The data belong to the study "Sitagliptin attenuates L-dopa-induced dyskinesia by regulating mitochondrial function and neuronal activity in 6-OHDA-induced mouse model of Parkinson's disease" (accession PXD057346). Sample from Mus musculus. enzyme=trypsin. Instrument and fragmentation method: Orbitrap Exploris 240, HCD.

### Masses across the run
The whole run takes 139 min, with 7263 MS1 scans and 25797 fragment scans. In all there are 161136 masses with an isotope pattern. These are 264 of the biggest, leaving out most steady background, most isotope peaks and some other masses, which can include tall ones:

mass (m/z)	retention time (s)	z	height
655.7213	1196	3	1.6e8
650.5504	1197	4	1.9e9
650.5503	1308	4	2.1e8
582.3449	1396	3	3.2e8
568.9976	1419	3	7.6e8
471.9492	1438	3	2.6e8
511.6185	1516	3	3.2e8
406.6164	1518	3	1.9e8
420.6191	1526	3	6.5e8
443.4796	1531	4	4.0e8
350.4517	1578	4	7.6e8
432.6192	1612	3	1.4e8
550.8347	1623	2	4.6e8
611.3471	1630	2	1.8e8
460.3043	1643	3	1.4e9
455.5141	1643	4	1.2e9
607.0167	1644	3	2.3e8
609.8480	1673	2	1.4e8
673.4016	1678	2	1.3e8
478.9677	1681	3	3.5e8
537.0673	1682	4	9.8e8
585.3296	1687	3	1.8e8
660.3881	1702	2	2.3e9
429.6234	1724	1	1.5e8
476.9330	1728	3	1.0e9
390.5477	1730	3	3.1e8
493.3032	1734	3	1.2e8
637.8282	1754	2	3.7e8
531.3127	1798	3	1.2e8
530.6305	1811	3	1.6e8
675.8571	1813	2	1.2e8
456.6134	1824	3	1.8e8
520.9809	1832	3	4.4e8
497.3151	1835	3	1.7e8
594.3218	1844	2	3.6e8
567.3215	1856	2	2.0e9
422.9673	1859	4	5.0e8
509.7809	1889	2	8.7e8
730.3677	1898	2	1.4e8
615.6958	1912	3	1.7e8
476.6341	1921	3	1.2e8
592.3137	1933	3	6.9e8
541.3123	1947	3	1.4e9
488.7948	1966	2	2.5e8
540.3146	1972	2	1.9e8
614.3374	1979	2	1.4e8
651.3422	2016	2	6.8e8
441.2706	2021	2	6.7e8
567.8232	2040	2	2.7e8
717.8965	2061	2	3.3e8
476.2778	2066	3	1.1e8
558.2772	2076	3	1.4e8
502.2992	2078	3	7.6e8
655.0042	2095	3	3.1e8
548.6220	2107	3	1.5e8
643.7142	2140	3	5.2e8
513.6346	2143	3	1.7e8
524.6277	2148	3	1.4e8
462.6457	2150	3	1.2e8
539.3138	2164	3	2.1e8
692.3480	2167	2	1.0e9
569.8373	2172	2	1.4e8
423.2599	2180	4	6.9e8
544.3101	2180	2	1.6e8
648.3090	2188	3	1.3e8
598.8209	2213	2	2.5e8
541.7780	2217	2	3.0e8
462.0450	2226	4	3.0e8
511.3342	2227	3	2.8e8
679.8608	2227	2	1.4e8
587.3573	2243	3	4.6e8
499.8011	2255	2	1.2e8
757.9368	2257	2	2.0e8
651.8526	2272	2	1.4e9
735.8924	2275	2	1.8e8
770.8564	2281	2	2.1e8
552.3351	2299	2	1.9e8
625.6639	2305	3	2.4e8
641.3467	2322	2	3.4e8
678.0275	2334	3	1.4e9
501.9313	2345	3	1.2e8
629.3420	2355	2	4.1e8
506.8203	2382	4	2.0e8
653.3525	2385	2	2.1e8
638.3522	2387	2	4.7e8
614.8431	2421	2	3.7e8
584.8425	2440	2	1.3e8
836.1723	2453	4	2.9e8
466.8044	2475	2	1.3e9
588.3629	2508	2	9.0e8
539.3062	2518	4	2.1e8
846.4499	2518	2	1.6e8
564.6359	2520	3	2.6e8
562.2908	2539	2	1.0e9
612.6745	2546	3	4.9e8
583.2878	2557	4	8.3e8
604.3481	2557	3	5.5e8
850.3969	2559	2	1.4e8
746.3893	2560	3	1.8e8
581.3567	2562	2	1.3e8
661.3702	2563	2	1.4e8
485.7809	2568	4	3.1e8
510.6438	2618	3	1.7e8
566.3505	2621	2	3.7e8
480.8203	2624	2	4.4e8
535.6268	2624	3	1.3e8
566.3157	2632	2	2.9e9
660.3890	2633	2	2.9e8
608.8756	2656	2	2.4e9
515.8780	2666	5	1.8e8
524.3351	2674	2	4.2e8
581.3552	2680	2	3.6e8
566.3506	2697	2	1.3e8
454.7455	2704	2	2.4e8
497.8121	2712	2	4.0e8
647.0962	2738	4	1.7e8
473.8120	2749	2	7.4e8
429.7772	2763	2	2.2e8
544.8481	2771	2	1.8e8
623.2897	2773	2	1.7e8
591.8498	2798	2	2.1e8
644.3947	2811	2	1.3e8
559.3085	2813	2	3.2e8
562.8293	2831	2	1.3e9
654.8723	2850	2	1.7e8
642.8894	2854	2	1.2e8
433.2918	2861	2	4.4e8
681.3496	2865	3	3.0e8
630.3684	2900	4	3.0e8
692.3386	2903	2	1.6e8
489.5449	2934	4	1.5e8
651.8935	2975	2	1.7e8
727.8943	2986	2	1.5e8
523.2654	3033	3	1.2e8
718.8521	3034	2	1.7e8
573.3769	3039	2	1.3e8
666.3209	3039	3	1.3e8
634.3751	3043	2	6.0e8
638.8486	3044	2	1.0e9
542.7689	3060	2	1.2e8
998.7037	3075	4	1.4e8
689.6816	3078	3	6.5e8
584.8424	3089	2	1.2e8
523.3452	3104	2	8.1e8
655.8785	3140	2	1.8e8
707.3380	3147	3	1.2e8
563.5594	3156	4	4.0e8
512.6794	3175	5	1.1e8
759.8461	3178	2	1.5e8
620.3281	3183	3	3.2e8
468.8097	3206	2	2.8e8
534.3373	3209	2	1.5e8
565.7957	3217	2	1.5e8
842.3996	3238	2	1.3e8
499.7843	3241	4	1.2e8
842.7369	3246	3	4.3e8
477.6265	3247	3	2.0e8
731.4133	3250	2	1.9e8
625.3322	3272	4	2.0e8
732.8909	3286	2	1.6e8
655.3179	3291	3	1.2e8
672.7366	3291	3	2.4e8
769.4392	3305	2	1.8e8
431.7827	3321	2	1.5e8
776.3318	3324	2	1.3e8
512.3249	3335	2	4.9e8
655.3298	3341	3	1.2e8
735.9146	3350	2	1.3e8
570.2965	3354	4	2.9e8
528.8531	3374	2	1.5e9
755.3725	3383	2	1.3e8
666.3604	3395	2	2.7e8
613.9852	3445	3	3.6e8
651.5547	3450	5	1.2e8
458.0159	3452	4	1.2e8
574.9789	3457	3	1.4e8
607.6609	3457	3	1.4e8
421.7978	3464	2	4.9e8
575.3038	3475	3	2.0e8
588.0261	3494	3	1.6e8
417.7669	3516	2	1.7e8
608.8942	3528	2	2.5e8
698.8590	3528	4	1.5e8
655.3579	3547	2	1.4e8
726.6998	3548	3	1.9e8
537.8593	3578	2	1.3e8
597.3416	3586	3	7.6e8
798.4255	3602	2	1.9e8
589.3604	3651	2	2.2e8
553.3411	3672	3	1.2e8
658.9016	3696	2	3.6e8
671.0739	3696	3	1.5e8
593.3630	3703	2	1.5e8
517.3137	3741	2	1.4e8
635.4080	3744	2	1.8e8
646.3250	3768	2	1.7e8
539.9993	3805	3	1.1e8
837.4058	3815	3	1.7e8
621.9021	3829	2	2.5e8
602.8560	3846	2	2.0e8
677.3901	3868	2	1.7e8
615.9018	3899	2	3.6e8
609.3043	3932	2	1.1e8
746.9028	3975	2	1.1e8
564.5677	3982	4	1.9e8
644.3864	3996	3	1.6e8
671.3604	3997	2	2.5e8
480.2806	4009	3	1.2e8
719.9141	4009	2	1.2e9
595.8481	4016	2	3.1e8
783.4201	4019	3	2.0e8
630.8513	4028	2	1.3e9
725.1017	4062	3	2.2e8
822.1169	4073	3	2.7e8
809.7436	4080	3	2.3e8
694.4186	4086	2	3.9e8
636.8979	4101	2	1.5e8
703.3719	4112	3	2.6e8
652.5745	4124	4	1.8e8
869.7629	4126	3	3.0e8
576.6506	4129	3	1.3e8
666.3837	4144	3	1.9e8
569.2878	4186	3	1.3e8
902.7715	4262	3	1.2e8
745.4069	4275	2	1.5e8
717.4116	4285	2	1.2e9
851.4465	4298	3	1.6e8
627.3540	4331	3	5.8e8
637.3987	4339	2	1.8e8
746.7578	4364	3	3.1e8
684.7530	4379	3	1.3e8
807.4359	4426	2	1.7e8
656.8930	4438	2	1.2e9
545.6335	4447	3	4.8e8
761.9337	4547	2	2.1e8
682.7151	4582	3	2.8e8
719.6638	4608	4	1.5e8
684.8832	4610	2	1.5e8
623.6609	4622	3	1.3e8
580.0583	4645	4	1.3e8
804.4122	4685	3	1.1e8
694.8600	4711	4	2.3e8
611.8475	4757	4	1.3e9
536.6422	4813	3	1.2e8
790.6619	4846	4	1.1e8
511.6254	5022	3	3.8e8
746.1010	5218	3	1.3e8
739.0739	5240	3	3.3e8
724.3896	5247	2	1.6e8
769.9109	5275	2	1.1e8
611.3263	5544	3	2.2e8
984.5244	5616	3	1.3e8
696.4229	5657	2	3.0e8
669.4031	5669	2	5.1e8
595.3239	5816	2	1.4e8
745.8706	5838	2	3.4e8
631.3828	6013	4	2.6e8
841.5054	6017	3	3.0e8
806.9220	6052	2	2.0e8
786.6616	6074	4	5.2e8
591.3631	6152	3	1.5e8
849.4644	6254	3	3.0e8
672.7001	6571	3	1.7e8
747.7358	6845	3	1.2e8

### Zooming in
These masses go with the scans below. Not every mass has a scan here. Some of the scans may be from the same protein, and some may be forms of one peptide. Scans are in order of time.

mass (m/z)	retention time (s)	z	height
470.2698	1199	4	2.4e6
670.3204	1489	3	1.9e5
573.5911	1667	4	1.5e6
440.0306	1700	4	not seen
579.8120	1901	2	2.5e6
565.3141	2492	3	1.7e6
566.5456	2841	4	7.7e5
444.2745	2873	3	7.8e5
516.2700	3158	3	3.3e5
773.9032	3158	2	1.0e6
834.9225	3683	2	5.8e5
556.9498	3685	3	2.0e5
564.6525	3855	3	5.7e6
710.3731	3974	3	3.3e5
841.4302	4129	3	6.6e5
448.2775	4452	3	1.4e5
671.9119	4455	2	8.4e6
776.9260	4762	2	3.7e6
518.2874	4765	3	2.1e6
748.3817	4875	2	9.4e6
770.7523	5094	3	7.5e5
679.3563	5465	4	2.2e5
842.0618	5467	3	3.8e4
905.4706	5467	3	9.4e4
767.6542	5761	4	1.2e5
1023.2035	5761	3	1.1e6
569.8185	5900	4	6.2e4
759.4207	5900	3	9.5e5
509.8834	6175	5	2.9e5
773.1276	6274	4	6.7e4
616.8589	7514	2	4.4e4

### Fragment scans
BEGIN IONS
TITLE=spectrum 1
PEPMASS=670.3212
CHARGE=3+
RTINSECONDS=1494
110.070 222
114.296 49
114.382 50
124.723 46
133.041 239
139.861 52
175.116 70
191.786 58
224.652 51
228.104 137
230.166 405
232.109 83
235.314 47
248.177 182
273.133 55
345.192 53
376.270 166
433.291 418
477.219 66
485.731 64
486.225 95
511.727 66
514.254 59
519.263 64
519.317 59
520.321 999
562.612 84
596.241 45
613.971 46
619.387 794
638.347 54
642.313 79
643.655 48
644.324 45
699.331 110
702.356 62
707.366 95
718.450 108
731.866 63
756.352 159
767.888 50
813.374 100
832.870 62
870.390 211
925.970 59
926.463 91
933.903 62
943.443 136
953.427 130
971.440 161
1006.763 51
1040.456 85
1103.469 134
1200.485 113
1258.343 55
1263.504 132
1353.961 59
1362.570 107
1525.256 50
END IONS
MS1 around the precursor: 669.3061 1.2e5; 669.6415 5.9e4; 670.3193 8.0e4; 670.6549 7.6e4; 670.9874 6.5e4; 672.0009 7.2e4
Possible sequences:
1) LRDEAGGGGGTC[Carbamidomethyl]C[Carbamidomethyl]VVSGK[TMT6plex], confident, 99%
From: Membrane-associated guanylate kinase, WW and PDZ domain-containing protein 3 (Magi3, Q9EQJ9)
Assignments:
mz,ion
376.27,y1 +K[TMT6plex]
433.29,y2 +G
520.32,y3 +S
619.39,y4 +V
718.45,y5 +V
514.25,b4
642.31,b6 +AG
699.33,b7 +G
756.35,b8 +G
813.37,b9 +G
870.39,b10 +G
971.44,b11 +T
486.23,b11^2
953.43,b11-18
477.22,b11-18^2
943.44,a11
133.04,immonium C(cam)
230.17,tag ion

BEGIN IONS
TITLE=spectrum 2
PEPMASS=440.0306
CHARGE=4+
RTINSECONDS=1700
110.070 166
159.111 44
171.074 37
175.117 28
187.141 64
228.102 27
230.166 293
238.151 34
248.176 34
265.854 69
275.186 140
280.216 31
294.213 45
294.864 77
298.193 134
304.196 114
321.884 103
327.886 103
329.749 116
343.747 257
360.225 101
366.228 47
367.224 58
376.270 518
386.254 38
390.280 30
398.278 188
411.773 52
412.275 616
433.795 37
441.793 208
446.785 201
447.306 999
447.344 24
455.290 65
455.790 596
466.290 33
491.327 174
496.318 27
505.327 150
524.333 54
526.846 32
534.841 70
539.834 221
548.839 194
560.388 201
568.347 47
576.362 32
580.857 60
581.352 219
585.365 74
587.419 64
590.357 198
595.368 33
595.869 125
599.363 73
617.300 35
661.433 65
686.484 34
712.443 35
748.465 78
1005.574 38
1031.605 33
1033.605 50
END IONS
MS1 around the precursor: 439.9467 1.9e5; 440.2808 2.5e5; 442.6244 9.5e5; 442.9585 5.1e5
Possible sequences:
1) [TMT6plex]-K[TMT6plex]VHSVSTLAK[TMT6plex], confident, 99%
From: Ubiquitin-conjugating enzyme E2 variant 3 (Uevld, Q3U1V6)
Assignments:
mz,ion
376.27,y1 +K[TMT6plex]
447.31,y2 +A
560.39,y3 +L
661.43,y4 +T
748.47,y5 +S
587.42,b1 +[TMT6plex]-K[TMT6plex]
294.21,b1^2
686.48,b2 +V
343.75,b2^2
412.28,b3^2 +H
275.19,b3^3
455.79,b4^2 +S
304.20,b4^3
505.33,b5^2 +V
548.84,b6^2 +S
366.23,b6^3
599.36,b7^2 +T
446.79,b4-18^2
496.32,b5-18^2
539.83,b6-18^2
590.36,b7-18^2
110.07,immonium H
230.17,tag ion

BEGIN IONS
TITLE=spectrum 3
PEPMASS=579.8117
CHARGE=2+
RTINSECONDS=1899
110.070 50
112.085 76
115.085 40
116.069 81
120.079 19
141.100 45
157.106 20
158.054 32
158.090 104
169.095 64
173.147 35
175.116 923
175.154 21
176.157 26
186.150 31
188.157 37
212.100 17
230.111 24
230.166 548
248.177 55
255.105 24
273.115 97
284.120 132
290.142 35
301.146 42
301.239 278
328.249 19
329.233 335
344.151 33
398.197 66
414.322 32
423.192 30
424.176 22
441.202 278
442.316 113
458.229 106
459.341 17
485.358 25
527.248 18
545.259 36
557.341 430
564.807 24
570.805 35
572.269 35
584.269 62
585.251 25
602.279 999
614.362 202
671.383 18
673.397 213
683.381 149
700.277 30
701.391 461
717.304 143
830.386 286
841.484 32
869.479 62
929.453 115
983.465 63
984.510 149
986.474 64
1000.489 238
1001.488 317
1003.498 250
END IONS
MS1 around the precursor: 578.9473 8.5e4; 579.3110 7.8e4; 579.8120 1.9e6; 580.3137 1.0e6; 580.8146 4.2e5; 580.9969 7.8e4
Possible sequences:
1) [TMT6plex]-VIDGSPADR, confident, 99%
From: Membrane-associated guanylate kinase, WW and PDZ domain-containing protein 3 (Magi3, Q9EQJ9)
Assignments:
mz,ion
175.12,y1 +R
290.14,y2 +D
458.23,y4 +PA
545.26,y5 +S
602.28,y6 +G
717.30,y7 +D
830.39,y8 +I
329.23,b1 +[TMT6plex]-V
442.32,b2 +I
557.34,b3 +D
614.36,b4 +G
701.39,b5 +S
869.48,b7 +PA
984.51,b8 +D
157.11,y1-18
158.09,y1-17
273.12,y2-17
344.15,y3-17
441.20,y4-17
527.25,y5-18
584.27,y6-18
585.25,y6-17
700.28,y7-17
683.38,b5-18
301.24,a1
414.32,a2
673.40,a5
841.48,a7
570.81,precursor-18^2
141.10,PA-28 internal
169.10,PA internal
284.12,PAD internal
112.09,immonium R-17
230.17,tag ion

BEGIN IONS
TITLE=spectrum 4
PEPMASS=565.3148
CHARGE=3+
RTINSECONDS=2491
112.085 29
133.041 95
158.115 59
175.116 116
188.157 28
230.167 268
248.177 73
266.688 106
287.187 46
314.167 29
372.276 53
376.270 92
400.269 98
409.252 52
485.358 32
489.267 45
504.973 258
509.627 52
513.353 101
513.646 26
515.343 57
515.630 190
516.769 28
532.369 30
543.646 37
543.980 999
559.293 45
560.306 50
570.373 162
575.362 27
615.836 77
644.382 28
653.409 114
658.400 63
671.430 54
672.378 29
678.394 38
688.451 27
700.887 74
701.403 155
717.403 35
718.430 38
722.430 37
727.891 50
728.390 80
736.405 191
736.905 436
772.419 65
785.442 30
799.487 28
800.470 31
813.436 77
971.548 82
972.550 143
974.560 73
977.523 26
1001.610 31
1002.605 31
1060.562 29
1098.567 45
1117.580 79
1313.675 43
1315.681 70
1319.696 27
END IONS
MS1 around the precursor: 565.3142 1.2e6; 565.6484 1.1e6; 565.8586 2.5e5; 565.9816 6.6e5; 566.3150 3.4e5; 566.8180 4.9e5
Possible sequences:
1) [TMT6plex]-GLLGM[Oxidation]C[Carbamidomethyl]VGEK[TMT6plex]R, confident, 99%
From: Peptidyl-prolyl cis-trans isomerase FKBP9 (Fkbp9, Q9Z247)
Assignments:
mz,ion
175.12,y1 +R
532.37,y2 +K[TMT6plex]
266.69,y2^2
718.43,y4 +GE
409.25,y5^2 +V
977.52,y6 +C[Carbamidomethyl]
489.27,y6^2
287.19,b1 +[TMT6plex]-G
400.27,b2 +L
513.35,b3 +L
570.37,b4 +G
717.40,b5 +M[Oxidation]
515.34,y2-17
644.38,y3-17
701.40,y4-17
799.49,y5-18
800.47,y5-17
1060.56,y7-64
1117.58,y8-64
653.41,b5-64
813.44,b6-64
1098.57,b9-64
372.28,a2
485.36,a3
543.98,precursor-64^3
112.09,immonium R-17
133.04,immonium C(cam)
230.17,tag ion

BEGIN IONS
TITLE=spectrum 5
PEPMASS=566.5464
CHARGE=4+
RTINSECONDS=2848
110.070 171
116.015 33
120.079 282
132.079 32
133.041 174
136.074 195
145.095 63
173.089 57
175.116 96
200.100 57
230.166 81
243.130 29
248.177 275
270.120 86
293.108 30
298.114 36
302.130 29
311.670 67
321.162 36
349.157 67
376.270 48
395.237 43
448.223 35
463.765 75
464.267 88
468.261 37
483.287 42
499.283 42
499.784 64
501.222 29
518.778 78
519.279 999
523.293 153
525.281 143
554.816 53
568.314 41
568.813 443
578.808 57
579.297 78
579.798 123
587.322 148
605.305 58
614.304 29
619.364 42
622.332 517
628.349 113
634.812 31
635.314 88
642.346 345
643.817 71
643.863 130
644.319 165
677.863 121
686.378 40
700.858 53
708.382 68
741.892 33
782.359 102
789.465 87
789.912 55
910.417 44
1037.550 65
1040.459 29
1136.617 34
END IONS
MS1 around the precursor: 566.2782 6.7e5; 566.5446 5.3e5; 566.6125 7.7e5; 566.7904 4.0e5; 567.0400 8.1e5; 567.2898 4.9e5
Possible sequences:
1) TAEAQLAYELQGAREQQK[TMT6plex], confident, 99%
From: Flotillin-2 (Flot2, Q60634)
Assignments:
mz,ion
376.27,y1 +K[TMT6plex]
523.29,y7^2
587.32,y8^2 +Q
643.86,y9^2 +L
708.38,y10^2 +E
789.91,y11^2 +Y
173.09,b2 +TA
302.13,b3 +E
501.22,b5 +AQ
614.30,b6 +L
578.81,y8-17^2
145.10,a2
136.07,immonium Y
230.17,tag ion

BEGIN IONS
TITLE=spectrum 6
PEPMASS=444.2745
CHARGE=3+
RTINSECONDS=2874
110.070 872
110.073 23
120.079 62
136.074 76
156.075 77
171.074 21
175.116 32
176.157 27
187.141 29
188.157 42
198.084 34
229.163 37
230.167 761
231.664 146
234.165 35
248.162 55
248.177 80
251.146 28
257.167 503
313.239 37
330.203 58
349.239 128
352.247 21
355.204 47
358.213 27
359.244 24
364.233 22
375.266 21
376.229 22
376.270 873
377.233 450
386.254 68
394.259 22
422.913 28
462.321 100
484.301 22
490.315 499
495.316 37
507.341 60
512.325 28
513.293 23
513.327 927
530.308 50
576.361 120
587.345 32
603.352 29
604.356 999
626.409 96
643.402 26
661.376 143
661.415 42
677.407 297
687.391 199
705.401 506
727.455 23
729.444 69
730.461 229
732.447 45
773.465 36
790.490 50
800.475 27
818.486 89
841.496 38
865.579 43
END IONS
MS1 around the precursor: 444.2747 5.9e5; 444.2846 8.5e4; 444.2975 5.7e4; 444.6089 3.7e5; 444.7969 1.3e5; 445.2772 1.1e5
Possible sequences:
1) [TMT6plex]-FINTLHK[TMT6plex], confident, 99%
From: Solute carrier family 15 member 2 (Slc15a2, Q9ES07)
Assignments:
mz,ion
376.27,y1 +K[TMT6plex]
513.33,y2 +H
257.17,y2^2
626.41,y3 +L
727.46,y4 +T
364.23,y4^2
841.50,y5 +N
377.23,b1 +[TMT6plex]-F
490.32,b2 +I
604.36,b3 +N
705.40,b4 +T
818.49,b5 +L
359.24,y1-17
495.32,y2-18
687.39,b4-18
800.48,b5-18
349.24,a1
462.32,a2
576.36,a3
677.41,a4
790.49,a5
251.15,LH internal
110.07,immonium H
120.08,immonium F
230.17,tag ion

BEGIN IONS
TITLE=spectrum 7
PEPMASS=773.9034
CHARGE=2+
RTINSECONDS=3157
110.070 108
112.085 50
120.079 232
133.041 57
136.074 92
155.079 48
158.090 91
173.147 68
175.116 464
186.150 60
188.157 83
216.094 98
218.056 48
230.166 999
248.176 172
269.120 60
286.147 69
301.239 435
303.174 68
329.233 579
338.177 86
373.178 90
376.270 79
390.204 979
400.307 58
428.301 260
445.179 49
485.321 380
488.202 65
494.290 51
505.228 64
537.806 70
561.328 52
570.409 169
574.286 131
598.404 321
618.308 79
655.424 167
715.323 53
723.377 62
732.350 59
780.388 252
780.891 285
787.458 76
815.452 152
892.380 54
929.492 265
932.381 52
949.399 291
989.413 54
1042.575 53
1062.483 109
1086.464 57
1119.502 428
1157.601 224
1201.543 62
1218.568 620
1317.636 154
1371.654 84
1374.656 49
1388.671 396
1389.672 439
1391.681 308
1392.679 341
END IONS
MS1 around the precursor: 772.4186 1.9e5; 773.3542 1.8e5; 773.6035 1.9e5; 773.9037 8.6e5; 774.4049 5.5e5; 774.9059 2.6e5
Possible sequences:
1) [TMT6plex]-VVGIGC[Carbamidomethyl]NLDSQR, confident, 99%
From: Ubiquitin-conjugating enzyme E2 variant 3 (Uevld, Q3U1V6)
Assignments:
mz,ion
175.12,y1 +R
303.17,y2 +Q
390.20,y3 +S
505.23,y4 +D
618.31,y5 +L
732.35,y6 +N
892.38,y7 +C[Carbamidomethyl]
949.40,y8 +G
1062.48,y9 +I
1119.50,y10 +G
1218.57,y11 +V
329.23,b1 +[TMT6plex]-V
428.30,b2 +V
485.32,b3 +G
598.40,b4 +I
655.42,b5 +G
815.45,b6 +C[Carbamidomethyl]
929.49,b7 +N
1042.58,b8 +L
1157.60,b9 +D
158.09,y1-17
286.15,y2-17
373.18,y3-17
488.20,y4-17
715.32,y6-17
932.38,y8-17
1201.54,y11-17
301.24,a1
400.31,a2
570.41,a4
787.46,a6
216.09,SQ internal
218.06,GC[Carbamidomethyl] internal
445.18,IGC[Carbamidomethyl]N internal
112.09,immonium R-17
133.04,immonium C(cam)
230.17,tag ion

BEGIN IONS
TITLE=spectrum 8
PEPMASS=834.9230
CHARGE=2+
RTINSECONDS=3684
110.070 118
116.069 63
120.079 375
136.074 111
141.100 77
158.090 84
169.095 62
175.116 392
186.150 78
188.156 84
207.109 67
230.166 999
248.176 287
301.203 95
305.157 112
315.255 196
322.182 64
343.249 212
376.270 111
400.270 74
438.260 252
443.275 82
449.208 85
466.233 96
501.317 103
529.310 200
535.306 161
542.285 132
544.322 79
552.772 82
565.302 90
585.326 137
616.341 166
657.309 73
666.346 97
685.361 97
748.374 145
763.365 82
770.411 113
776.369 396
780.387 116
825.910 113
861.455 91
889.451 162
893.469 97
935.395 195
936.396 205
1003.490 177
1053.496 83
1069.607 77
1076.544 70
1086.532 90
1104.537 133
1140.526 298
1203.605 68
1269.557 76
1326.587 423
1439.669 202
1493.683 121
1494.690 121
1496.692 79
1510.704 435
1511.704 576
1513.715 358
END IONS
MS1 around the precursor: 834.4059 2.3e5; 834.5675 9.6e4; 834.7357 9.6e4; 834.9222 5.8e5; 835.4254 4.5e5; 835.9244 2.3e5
Possible sequences:
1) [TMT6plex]-LGESC[Carbamidomethyl]INTVGSFR, confident, 99%
From: Fibulin-1 (Fbln1, Q08879)
Assignments:
mz,ion
175.12,y1 +R
322.18,y2 +F
466.23,y4 +GS
565.30,y5 +V
666.35,y6 +T
780.39,y7 +N
893.47,y8 +I
1053.50,y9 +C[Carbamidomethyl]
1140.53,y10 +S
1269.56,y11 +E
1326.59,y12 +G
343.25,b1 +[TMT6plex]-L
400.27,b2 +G
529.31,b3 +E
616.34,b4 +S
776.37,b5 +C[Carbamidomethyl]
889.45,b6 +I
1003.49,b7 +N
1104.54,b8 +T
1203.61,b9 +V
158.09,y1-17
305.16,y2-17
449.21,y4-17
763.37,y7-17
1086.53,b8-18
315.26,a1
501.32,a3
748.37,a5
861.46,a6
1076.54,a8
825.91,precursor-18^2
120.08,immonium F
230.17,tag ion

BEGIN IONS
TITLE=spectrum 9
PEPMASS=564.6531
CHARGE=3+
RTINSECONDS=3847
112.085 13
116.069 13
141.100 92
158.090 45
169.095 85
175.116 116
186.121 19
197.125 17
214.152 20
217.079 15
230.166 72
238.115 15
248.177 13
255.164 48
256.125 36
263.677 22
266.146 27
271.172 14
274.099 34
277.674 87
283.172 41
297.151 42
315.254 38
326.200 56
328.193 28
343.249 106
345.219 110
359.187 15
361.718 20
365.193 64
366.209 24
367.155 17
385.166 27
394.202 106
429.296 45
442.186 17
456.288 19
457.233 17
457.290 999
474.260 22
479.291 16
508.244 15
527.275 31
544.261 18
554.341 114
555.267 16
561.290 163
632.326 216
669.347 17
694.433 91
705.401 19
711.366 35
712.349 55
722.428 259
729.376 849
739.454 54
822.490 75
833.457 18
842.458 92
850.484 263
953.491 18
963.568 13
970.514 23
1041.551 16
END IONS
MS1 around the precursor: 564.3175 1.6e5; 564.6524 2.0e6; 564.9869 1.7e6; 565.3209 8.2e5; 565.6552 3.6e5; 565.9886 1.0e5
Possible sequences:
1) [TMT6plex]-LNPPAQLPASEGLR, confident, 99%
From: Microtubule-associated protein 1S (Map1s, Q8C052)
Assignments:
mz,ion
175.12,y1 +R
345.22,y3 +GL
474.26,y4 +E
561.29,y5 +S
632.33,y6 +A
729.38,y7 +P
365.19,y7^2
842.46,y8 +L
970.51,y9 +Q
1041.55,y10 +A
343.25,b1 +[TMT6plex]-L
457.29,b2 +N
554.34,b3 +P
722.43,b5 +PA
850.48,b6 +Q
963.57,b7 +L
158.09,y1-17
271.17,y2-17
328.19,y3-17
457.23,y4-17
544.26,y5-17
711.37,y7-18
712.35,y7-17
953.49,y9-17
705.40,b5-17
833.46,b6-17
315.25,a1
429.30,a2
694.43,a5
822.49,a6
141.10,PA-28 internal
169.10,PA internal
217.08,SE internal
238.12,PAS-18 internal
256.13,PAS internal
266.15,PPA internal
274.10,SEG internal
297.15,PAQ internal
385.17,PASE internal
394.20,PPAQ internal
442.19,PASEG internal
555.27,PASEGL internal
112.09,immonium R-17
230.17,tag ion

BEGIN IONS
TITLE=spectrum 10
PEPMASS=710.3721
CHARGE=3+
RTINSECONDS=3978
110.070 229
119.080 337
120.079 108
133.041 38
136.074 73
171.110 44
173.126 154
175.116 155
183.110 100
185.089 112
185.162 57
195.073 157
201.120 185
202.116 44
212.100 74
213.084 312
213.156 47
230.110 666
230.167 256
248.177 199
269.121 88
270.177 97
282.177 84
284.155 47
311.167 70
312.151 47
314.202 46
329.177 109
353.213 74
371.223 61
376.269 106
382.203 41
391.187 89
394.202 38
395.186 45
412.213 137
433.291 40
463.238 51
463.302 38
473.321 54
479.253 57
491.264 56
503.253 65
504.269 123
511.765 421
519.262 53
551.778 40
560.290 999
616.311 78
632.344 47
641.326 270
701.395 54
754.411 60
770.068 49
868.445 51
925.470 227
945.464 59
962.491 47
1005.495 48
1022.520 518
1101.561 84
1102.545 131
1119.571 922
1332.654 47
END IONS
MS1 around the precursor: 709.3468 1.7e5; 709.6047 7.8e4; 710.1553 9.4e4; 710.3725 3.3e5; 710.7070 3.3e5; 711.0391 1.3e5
Possible sequences:
1) TQVTVLGVPDPPGNLHLSER, confident, 99%
From: Neural cell adhesion molecule L1-like protein (Chl1, P70232)
Assignments:
mz,ion
175.12,y1 +R
391.19,y3 +SE
504.27,y4 +L
641.33,y5 +H
754.41,y6 +L
868.45,y7 +N
925.47,y8 +G
463.24,y8^2
1022.52,y9 +P
511.77,y9^2
1119.57,y10 +P
560.29,y10^2
230.11,b2 +TQ
329.18,b3 +V
1005.50,y9-17
503.25,y9-17^2
1101.56,y10-18
1102.55,y10-17
551.78,y10-17^2
212.10,b2-18
213.08,b2-17
311.17,b3-18
312.15,b3-17
412.21,b4-18
202.12,a2
171.11,LG internal
173.13,VT-28 internal
183.11,VT-18 internal
185.16,VL-28 internal
201.12,VT internal
213.16,VL internal
269.12,PGN internal
270.18,VLG internal
314.20,TVL internal
371.22,TVLG internal
382.20,PGNL internal
479.25,PPGNL internal
519.26,PGNLH internal
616.31,PPGNLH internal
632.34,PGNLHL internal
110.07,immonium H

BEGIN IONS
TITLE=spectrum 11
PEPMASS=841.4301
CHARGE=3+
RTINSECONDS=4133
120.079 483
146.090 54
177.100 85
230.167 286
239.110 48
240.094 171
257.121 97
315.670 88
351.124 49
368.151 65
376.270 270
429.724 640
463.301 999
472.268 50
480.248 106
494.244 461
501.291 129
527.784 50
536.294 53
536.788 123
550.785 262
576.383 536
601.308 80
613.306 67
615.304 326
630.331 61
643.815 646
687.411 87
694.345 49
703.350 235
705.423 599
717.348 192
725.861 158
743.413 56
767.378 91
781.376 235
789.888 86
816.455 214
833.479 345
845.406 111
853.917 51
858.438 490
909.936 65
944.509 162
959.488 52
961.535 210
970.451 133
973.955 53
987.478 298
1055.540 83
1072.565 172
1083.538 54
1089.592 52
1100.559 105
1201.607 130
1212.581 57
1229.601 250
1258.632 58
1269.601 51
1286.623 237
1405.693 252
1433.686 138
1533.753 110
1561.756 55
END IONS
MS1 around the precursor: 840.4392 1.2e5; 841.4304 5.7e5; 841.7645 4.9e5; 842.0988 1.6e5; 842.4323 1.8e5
Possible sequences:
1) [TMT6plex]-RDEIDELEGFQQQEISK[TMT6plex], confident, 99%
From: Golgin subfamily A member 1 (Golga1, Q9CW79)
Assignments:
mz,ion
376.27,y1 +K[TMT6plex]
463.30,y2 +S
576.38,y3 +I
705.42,y4 +E
833.48,y5 +Q
961.54,y6 +Q
1089.59,y7 +Q
501.29,b2 +[TMT6plex]-RD
630.33,b3 +E
315.67,b3^2
743.41,b4 +I
858.44,b5 +D
429.72,b5^2
987.48,b6 +E
494.24,b6^2
1100.56,b7 +L
550.79,b7^2
1229.60,b8 +E
615.30,b8^2
1286.62,b9 +G
643.82,b9^2
1433.69,b10 +F
717.35,b10^2
1561.76,b11 +Q
781.38,b11^2
845.41,b12^2 +Q
973.96,b14^2 +QE
687.41,y4-18
816.46,y5-17
944.51,y6-17
472.27,y6-18^2
1072.57,y7-17
536.29,y7-18^2
536.79,y7-17^2
1405.69,y10-17
703.35,y10-17^2
613.31,b3-17
970.45,b6-17
1083.54,b7-17
1212.58,b8-17
1269.60,b9-17
959.49,a6
1201.61,a8
1258.63,a9
1533.75,a11
257.12,QQ internal
120.08,immonium F
230.17,tag ion

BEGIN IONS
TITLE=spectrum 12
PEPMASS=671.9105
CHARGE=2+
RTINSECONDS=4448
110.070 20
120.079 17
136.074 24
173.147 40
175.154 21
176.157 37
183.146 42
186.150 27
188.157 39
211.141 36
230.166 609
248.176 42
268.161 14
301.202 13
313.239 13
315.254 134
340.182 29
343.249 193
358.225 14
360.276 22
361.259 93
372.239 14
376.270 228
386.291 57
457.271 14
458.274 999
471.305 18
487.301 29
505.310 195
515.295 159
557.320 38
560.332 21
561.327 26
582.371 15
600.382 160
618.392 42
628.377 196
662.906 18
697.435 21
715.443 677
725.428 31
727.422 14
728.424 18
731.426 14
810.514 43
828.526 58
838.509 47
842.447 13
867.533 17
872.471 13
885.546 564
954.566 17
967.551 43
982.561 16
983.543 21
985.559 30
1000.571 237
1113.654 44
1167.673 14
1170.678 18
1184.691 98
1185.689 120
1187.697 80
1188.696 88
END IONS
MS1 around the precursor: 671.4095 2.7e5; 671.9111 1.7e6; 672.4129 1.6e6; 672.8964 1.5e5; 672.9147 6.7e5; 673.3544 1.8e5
Possible sequences:
1) [TMT6plex]-LN[Deamidated]GLPIEK[TMT6plex], confident, 99%
From: Neural cell adhesion molecule L1-like protein (Chl1, P70232)
Assignments:
mz,ion
376.27,y1 +K[TMT6plex]
505.31,y2 +E
618.39,y3 +I
715.44,y4 +P
358.23,y4^2
828.53,y5 +L
885.55,y6 +G
1000.57,y7 +N[Deamidated]
343.25,b1 +[TMT6plex]-L
458.27,b2 +N[Deamidated]
515.30,b3 +G
628.38,b4 +L
725.43,b5 +P
838.51,b6 +I
967.55,b7 +E
600.38,y3-18
697.44,y4-18
810.51,y5-18
867.53,y6-18
982.56,y7-18
983.54,y7-17
315.25,a1
487.30,a3
662.91,precursor-18^2
183.15,LP-28 internal
211.14,LP internal
268.16,GLP internal
340.18,PIE internal
230.17,tag ion

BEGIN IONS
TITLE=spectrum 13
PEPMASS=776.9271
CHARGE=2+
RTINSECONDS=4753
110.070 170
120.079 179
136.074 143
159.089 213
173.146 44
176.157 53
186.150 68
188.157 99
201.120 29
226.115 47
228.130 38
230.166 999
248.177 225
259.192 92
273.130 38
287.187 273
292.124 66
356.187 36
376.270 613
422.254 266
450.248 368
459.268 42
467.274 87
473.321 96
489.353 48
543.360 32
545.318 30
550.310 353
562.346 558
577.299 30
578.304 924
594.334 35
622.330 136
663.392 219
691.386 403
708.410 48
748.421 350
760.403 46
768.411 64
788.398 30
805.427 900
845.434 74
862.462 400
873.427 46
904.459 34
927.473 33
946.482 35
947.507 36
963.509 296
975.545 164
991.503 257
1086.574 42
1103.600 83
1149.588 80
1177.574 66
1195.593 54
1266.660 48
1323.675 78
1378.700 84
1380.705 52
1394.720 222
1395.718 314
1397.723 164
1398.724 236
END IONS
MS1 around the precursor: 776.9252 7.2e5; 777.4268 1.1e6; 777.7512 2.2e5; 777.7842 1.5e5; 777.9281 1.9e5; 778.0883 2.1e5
Possible sequences:
1) [TMT6plex]-GYQINWWK[TMT6plex], confident, 99%
From: Neural cell adhesion molecule L1-like protein (Chl1, P70232)
Assignments:
mz,ion
376.27,y1 +K[TMT6plex]
562.35,y2 +W
748.42,y3 +W
862.46,y4 +N
975.55,y5 +I
1103.60,y6 +Q
1266.66,y7 +Y
287.19,b1 +[TMT6plex]-G
450.25,b2 +Y
578.30,b3 +Q
691.39,b4 +I
805.43,b5 +N
991.50,b6 +W
1177.57,b7 +W
545.32,y2-17
845.43,y4-17
1086.57,y6-17
788.40,b5-17
259.19,a1
422.25,a2
550.31,a3
663.39,a4
963.51,a6
1149.59,a7
768.41,precursor-17^2
228.13,IN internal
292.12,YQ internal
356.19,QIN internal
136.07,immonium Y
159.09,immonium W
230.17,tag ion

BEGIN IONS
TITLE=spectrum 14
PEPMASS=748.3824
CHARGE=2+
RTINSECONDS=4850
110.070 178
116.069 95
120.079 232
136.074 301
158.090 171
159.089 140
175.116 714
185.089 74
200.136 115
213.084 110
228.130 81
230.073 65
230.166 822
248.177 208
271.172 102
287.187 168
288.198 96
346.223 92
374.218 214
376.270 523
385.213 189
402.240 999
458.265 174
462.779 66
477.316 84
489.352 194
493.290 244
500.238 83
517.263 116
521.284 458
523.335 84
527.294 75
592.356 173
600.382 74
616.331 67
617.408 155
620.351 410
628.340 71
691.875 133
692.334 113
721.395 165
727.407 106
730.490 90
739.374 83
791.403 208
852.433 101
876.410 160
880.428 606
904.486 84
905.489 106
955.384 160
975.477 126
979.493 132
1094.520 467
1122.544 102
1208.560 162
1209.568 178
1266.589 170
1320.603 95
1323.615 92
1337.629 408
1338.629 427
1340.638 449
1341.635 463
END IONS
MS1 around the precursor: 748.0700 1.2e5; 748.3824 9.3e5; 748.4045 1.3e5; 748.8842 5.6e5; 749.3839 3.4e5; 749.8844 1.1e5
Possible sequences:
1) [TMT6plex]-GSFVEMVDNLR, confident, 99%
From: Beta-secretase 1 (Bace1, P56818)
Assignments:
mz,ion
175.12,y1 +R
288.20,y2 +L
402.24,y3 +N
517.26,y4 +D
616.33,y5 +V
876.41,y7 +EM
975.48,y8 +V
1122.54,y9 +F
1209.57,y10 +S
287.19,b1 +[TMT6plex]-G
374.22,b2 +S
521.28,b3 +F
620.35,b4 +V
880.43,b6 +EM
979.49,b7 +V
1094.52,b8 +D
1208.56,b9 +N
158.09,y1-17
271.17,y2-17
385.21,y3-17
500.24,y4-17
346.22,a2
493.29,a3
592.36,a4
852.43,a6
739.37,precursor-18^2
200.14,NL-28 internal
228.13,NL internal
230.07,DN internal
120.08,immonium F
230.17,tag ion

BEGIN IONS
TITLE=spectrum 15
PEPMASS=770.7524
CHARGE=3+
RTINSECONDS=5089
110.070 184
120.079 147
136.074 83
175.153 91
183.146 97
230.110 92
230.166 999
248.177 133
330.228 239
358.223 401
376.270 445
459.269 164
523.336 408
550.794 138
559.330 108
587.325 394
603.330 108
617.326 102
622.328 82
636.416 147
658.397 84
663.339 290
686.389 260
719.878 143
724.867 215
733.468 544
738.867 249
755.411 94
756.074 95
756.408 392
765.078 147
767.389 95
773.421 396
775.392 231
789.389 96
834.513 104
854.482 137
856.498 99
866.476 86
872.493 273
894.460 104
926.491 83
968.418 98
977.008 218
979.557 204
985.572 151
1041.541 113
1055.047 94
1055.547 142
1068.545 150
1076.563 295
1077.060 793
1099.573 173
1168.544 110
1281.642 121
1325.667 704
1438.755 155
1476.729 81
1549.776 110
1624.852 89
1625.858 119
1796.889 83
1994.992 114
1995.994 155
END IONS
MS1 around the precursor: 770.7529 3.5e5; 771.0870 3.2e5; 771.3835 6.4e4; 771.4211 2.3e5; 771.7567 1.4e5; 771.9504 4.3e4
Possible sequences: unknown

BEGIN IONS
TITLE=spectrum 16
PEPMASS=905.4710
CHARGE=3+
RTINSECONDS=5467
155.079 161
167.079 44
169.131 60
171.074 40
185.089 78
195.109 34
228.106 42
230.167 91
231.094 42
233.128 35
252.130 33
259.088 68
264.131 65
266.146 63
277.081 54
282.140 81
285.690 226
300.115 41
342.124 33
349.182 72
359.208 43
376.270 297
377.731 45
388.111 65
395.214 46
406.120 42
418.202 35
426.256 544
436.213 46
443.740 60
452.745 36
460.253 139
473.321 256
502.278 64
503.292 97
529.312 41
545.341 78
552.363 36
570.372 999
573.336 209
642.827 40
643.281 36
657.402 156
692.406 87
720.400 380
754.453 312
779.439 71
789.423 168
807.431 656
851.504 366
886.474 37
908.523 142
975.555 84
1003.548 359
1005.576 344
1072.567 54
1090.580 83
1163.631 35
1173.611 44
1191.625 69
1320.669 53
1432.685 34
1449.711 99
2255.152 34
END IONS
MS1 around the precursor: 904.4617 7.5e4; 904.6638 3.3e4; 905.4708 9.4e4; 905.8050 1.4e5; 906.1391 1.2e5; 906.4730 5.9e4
Possible sequences:
1) [TMT6plex]-ETLFSPVSTEEM[Oxidation]LPGPPSPPK[TMT6plex], confident, 99%
From: Solute carrier family 15 member 2 (Slc15a2, Q9ES07)
Assignments:
mz,ion
376.27,y1 +K[TMT6plex]
473.32,y2 +P
570.37,y3 +P
285.69,y3^2
657.40,y4 +S
754.45,y5 +P
377.73,y5^2
851.50,y6 +P
426.26,y6^2
908.52,y7 +G
1005.58,y8 +P
503.29,y8^2
2255.15,y19
359.21,b1 +[TMT6plex]-E
460.25,b2 +T
573.34,b3 +L
720.40,b4 +F
807.43,b5 +S
1003.55,b7 +PV
1090.58,b8 +S
1191.63,b9 +T
1320.67,b10 +E
1449.71,b11 +E
552.36,y3-18
789.42,b5-18
886.47,b6-18
1072.57,b8-18
1173.61,b9-18
545.34,a3
692.41,a4
779.44,a5
975.56,a7
1163.63,a9
155.08,PG internal
167.08,SP-18 internal
185.09,SP internal
195.11,PP internal
231.09,TE internal
252.13,PGP internal
259.09,EE internal
264.13,PPS-18 internal
277.08,EM[Oxidation] internal
282.14,PPS internal
349.18,PGPP internal
388.11,EEM[Oxidation]-18 internal
406.12,EEM[Oxidation] internal
436.21,PGPPS internal
643.28,PVSTEE internal
230.17,tag ion

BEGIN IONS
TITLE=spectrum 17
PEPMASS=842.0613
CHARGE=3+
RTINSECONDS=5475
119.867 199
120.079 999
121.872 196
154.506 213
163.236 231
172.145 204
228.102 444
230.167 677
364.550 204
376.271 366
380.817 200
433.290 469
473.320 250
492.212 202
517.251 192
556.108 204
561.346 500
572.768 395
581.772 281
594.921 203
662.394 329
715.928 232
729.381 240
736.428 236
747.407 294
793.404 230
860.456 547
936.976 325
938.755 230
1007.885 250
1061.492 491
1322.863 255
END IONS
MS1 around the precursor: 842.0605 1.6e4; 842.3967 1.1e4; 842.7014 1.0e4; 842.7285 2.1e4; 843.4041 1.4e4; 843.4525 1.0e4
Possible sequences: no reliable match

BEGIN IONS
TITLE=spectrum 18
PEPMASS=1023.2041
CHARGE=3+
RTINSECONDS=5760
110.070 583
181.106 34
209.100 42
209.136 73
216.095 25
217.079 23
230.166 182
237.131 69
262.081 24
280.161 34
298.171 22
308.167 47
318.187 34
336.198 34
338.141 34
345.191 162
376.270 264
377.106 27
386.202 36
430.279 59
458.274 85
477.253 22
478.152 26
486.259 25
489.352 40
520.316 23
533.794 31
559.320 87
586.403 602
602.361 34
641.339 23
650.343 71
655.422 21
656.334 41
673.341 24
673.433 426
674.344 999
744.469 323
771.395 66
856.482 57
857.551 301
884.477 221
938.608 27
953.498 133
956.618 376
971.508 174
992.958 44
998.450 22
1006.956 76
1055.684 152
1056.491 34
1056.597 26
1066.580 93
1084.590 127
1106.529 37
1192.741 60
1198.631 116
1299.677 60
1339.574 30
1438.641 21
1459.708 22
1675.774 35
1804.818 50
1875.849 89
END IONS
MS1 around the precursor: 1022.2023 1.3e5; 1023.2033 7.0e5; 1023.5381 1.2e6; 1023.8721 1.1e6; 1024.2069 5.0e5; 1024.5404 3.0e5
Possible sequences:
1) [TMT6plex]-DITDPLSLNTC[Carbamidomethyl]TDEAHVVLASPLK[TMT6plex], confident, 99%
From: 7SK snRNA methylphosphate capping enzyme (Mepce, Q8K3A9)
Assignments:
mz,ion
376.27,y1 +K[TMT6plex]
489.35,y2 +L
586.40,y3 +P
673.43,y4 +S
744.47,y5 +A
857.55,y6 +L
956.62,y7 +V
1055.68,y8 +V
1192.74,y9 +H
345.19,b1 +[TMT6plex]-D
458.27,b2 +I
559.32,b3 +T
674.34,b4 +D
771.40,b5 +P
884.48,b6 +L
971.51,b7 +S
1084.59,b8 +L
1198.63,b9 +N
1299.68,b10 +T
1459.71,b11 +C[Carbamidomethyl]
1675.77,b13 +TD
1804.82,b14 +E
1875.85,b15 +A
1006.96,b16^2 +H
1056.49,b17^2 +V
655.42,y4-18
938.61,y7-18
656.33,b4-18
953.50,b7-18
1066.58,b8-18
998.45,b16-17^2
430.28,a2
856.48,a6
1056.60,a8
181.11,AH-28 internal
209.10,AH internal
209.14,HV-28 internal
216.10,NT internal
217.08,TD internal
237.13,HV internal
262.08,TC[Carbamidomethyl] internal
280.16,PLS-18 internal
298.17,PLS internal
308.17,AHV internal
336.20,HVV internal
338.14,EAH internal
377.11,C[Carbamidomethyl]TD internal
478.15,TC[Carbamidomethyl]TD internal
110.07,immonium H
230.17,tag ion

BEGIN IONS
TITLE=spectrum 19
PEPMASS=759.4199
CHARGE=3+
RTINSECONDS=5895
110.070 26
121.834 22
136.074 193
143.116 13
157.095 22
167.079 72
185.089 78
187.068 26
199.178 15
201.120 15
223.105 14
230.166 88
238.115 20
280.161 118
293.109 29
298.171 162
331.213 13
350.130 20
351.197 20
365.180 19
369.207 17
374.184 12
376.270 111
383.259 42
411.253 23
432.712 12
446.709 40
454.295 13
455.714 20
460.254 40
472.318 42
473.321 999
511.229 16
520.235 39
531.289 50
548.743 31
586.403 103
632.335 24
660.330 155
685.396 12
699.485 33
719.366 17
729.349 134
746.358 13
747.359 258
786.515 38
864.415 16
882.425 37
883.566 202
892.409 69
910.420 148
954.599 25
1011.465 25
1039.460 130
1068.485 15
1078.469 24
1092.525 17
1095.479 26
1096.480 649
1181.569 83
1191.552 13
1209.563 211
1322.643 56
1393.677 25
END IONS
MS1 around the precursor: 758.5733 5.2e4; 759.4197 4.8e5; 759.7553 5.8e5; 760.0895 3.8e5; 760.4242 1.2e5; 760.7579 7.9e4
Possible sequences:
1) [TMT6plex]-TEAESYEGLLAPSLIPK[TMT6plex], confident, 99%
From: ATP-binding cassette sub-family C member 8 (Abcc8, B2RUS7)
Assignments:
mz,ion
376.27,y1 +K[TMT6plex]
473.32,y2 +P
586.40,y3 +I
699.49,y4 +L
786.52,y5 +S
883.57,y6 +P
954.60,y7 +A
331.21,b1 +[TMT6plex]-T
460.25,b2 +E
531.29,b3 +A
660.33,b4 +E
747.36,b5 +S
910.42,b6 +Y
1039.46,b7 +E
1096.48,b8 +G
1209.56,b9 +L
1322.64,b10 +L
1393.68,b11 +A
729.35,b5-18
892.41,b6-18
1078.47,b8-18
1191.55,b9-18
632.34,a4
719.37,a5
882.43,a6
1011.47,a7
1068.49,a8
1181.57,a9
157.10,PS-28 internal
167.08,PS-18 internal
185.09,PS internal
187.07,EG internal
201.12,SL internal
280.16,PSL-18 internal
293.11,YE internal
298.17,PSL internal
350.13,YEG internal
369.21,LAPS internal
411.25,PSLI internal
136.07,immonium Y
230.17,tag ion

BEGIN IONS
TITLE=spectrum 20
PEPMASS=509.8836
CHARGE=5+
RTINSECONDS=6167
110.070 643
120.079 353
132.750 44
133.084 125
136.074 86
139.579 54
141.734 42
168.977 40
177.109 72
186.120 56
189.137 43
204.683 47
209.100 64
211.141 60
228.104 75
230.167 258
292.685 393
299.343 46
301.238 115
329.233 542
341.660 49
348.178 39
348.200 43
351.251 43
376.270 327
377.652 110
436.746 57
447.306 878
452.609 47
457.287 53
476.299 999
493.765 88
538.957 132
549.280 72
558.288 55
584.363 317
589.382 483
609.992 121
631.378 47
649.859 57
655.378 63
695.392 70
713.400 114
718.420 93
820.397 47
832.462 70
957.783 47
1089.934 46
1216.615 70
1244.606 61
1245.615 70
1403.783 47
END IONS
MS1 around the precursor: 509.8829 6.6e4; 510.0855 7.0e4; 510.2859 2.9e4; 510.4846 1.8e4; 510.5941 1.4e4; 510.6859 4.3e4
Possible sequences:
1) [TMT6plex]-VFLENVIRDAVTYT[Dehydrated]EHAK[TMT6plex], doubtful, 30%
2) [TMT6plex]-VFLENVIRDAVT[Dehydrated]YTEHAK[TMT6plex], doubtful, 30%
3) [TMT6plex]-VFLENVIRD[Dehydrated]AVTYTEHAK[TMT6plex], doubtful, 20%
4) [TMT6plex]-VFLENVIRDAVTYTE[Dehydrated]HAK[TMT6plex], doubtful, 5%
The fragments leave the site open.
From: Histone H4 (H4c1, P62806)
Assignments (top candidate):
mz,ion
376.27,y1 +K[TMT6plex]
447.31,y2 +A
584.36,y3 +H
292.69,y3^2
713.40,y4 +E
538.96,y12^3
609.99,y14^3 +NV
329.23,b1 +[TMT6plex]-V
476.30,b2 +F
589.38,b3 +L
718.42,b4 +E
832.46,b5 +N
695.39,y4-18
348.20,y4-18^2
649.86,b9-17^2
301.24,a1
209.10,HA internal
110.07,immonium H
120.08,immonium F
136.07,immonium Y
230.17,tag ion

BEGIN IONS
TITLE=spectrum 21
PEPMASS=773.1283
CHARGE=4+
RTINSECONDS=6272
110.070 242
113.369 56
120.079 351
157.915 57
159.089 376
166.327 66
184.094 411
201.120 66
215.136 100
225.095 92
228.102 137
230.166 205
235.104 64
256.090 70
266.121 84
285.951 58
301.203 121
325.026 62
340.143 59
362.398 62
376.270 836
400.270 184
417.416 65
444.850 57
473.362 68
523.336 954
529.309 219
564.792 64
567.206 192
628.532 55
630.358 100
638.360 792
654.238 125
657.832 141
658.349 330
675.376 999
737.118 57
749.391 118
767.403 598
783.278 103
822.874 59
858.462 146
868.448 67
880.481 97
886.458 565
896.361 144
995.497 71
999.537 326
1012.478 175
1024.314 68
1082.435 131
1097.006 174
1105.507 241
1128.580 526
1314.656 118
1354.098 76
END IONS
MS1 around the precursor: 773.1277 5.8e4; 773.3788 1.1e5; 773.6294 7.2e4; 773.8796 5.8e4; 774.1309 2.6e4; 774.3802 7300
Possible sequences:
1) [TMT6plex]-AVEEK[Succinyl]IEWLESHQDADIEDFK[TMT6plex], fairly confident, 90%
From: Endoplasmic reticulum chaperone BiP (Hspa5, P20029)
Assignments:
mz,ion
376.27,y1 +K[TMT6plex]
523.34,y2 +F
638.36,y3 +D
767.40,y4 +E
880.48,y5 +I
301.20,b1 +[TMT6plex]-A
400.27,b2 +V
529.31,b3 +E
658.35,b4 +E
886.46,b5 +K[Succinyl]
999.54,b6 +I
1128.58,b7 +E
564.79,b7^2
1314.66,b8 +W
657.83,b8^2
1012.48,b14^2
1105.51,b16^2 +AD
749.39,y4-18
822.87,y12-18^2
868.45,b5-18
630.36,a4
858.46,a5
225.10,SH internal
266.12,HQ internal
110.07,immonium H
120.08,immonium F
159.09,immonium W
230.17,tag ion

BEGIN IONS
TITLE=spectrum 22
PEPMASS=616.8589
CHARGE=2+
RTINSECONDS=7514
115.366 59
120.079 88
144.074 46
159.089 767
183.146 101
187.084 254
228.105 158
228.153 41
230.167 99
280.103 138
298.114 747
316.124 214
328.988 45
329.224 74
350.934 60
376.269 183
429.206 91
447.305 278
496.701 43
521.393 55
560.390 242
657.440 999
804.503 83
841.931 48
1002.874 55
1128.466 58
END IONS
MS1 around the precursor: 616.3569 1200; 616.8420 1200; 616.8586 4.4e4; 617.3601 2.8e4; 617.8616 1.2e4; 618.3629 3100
Possible sequences:
1) [Acetyl]-SWLFPLAK[TMT6plex], confident, 99%
From: Vacuolar protein sorting-associated protein 37A (Vps37a, Q8CHS8)
Assignments:
mz,ion
376.27,y1 +K[TMT6plex]
447.31,y2 +A
560.39,y3 +L
657.44,y4 +P
329.22,y4^2
804.50,y5 +F
316.12,b2 +[Acetyl]-SW
429.21,b3 +L
298.11,b2-18
120.08,immonium F
159.09,immonium W
230.17,tag ion

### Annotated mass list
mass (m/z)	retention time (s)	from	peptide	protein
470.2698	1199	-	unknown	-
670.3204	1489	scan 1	LRDEAGGGGGTC[Carbamidomethyl]C[Carbamidomethyl]VVSGK[TMT6plex]	Magi3
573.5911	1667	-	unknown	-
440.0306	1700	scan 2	[TMT6plex]-K[TMT6plex]VHSVSTLAK[TMT6plex]	Uevld
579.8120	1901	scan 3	[TMT6plex]-VIDGSPADR	Magi3
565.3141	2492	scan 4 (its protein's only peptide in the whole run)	[TMT6plex]-GLLGM[Oxidation]C[Carbamidomethyl]VGEK[TMT6plex]R	Fkbp9 (rests on one peptide)
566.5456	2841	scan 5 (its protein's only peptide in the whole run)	TAEAQLAYELQGAREQQK[TMT6plex]	Flot2 (rests on one peptide)
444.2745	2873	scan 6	[TMT6plex]-FINTLHK[TMT6plex]	Slc15a2
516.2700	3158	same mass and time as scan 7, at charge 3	[TMT6plex]-VVGIGC[Carbamidomethyl]NLDSQR	Uevld
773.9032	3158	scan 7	[TMT6plex]-VVGIGC[Carbamidomethyl]NLDSQR	Uevld
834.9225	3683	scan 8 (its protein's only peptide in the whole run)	[TMT6plex]-LGESC[Carbamidomethyl]INTVGSFR	Fbln1 (rests on one peptide)
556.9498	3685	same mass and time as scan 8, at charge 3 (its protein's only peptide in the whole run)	[TMT6plex]-LGESC[Carbamidomethyl]INTVGSFR	Fbln1 (rests on one peptide)
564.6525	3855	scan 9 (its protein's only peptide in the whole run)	[TMT6plex]-LNPPAQLPASEGLR	Map1s (rests on one peptide)
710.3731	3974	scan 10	TQVTVLGVPDPPGNLHLSER	Chl1
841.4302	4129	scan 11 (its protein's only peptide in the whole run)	[TMT6plex]-RDEIDELEGFQQQEISK[TMT6plex]	Golga1 (rests on one peptide)
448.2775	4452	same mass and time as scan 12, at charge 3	[TMT6plex]-LN[Deamidated]GLPIEK[TMT6plex]	Chl1
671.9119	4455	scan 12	[TMT6plex]-LN[Deamidated]GLPIEK[TMT6plex]	Chl1
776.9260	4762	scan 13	[TMT6plex]-GYQINWWK[TMT6plex]	Chl1
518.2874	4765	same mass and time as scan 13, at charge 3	[TMT6plex]-GYQINWWK[TMT6plex]	Chl1
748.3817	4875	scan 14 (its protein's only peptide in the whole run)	[TMT6plex]-GSFVEMVDNLR	Bace1 (rests on one peptide)
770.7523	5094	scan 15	unknown	-
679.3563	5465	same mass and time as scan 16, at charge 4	[TMT6plex]-ETLFSPVSTEEM[Oxidation]LPGPPSPPK[TMT6plex]	Slc15a2
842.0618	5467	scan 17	unknown	-
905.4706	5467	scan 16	[TMT6plex]-ETLFSPVSTEEM[Oxidation]LPGPPSPPK[TMT6plex]	Slc15a2
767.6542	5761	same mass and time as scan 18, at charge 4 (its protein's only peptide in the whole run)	[TMT6plex]-DITDPLSLNTC[Carbamidomethyl]TDEAHVVLASPLK[TMT6plex]	Mepce (rests on one peptide)
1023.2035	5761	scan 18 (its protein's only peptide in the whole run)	[TMT6plex]-DITDPLSLNTC[Carbamidomethyl]TDEAHVVLASPLK[TMT6plex]	Mepce (rests on one peptide)
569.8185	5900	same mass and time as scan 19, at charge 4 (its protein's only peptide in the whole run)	[TMT6plex]-TEAESYEGLLAPSLIPK[TMT6plex]	Abcc8 (rests on one peptide)
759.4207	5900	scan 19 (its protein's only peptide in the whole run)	[TMT6plex]-TEAESYEGLLAPSLIPK[TMT6plex]	Abcc8 (rests on one peptide)
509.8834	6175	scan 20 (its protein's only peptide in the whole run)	[TMT6plex]-VFLENVIRDAVTYT[Dehydrated]EHAK[TMT6plex] (site uncertain)	H4c1 (rests on one peptide)
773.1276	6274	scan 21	[TMT6plex]-AVEEK[Succinyl]IEWLESHQDADIEDFK[TMT6plex]	Hspa5
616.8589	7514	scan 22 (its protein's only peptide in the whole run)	[Acetyl]-SWLFPLAK[TMT6plex]	Vps37a (rests on one peptide)

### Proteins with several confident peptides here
- Scans 1 and 3: 2 peptides of Membrane-associated guanylate kinase, WW and PDZ domain-containing protein 3 (Magi3, Q9EQJ9). These scans cover residues 48-65 and 886-894 of its 1476 residues.
- Scans 2 and 7: 2 peptides of Ubiquitin-conjugating enzyme E2 variant 3 (Uevld, Q3U1V6). These scans cover residues 314-325 and 407-416 of its 471 residues.
- Scans 6 and 16: 2 peptides of Solute carrier family 15 member 2 (Slc15a2, Q9ES07). These scans cover residues 11-31 and 519-525 of its 729 residues.
- Scans 10, 12 and 13: 3 peptides of Neural cell adhesion molecule L1-like protein (Chl1, P70232). These scans cover residues 366-373, 604-623 and 844-851 of its 1209 residues.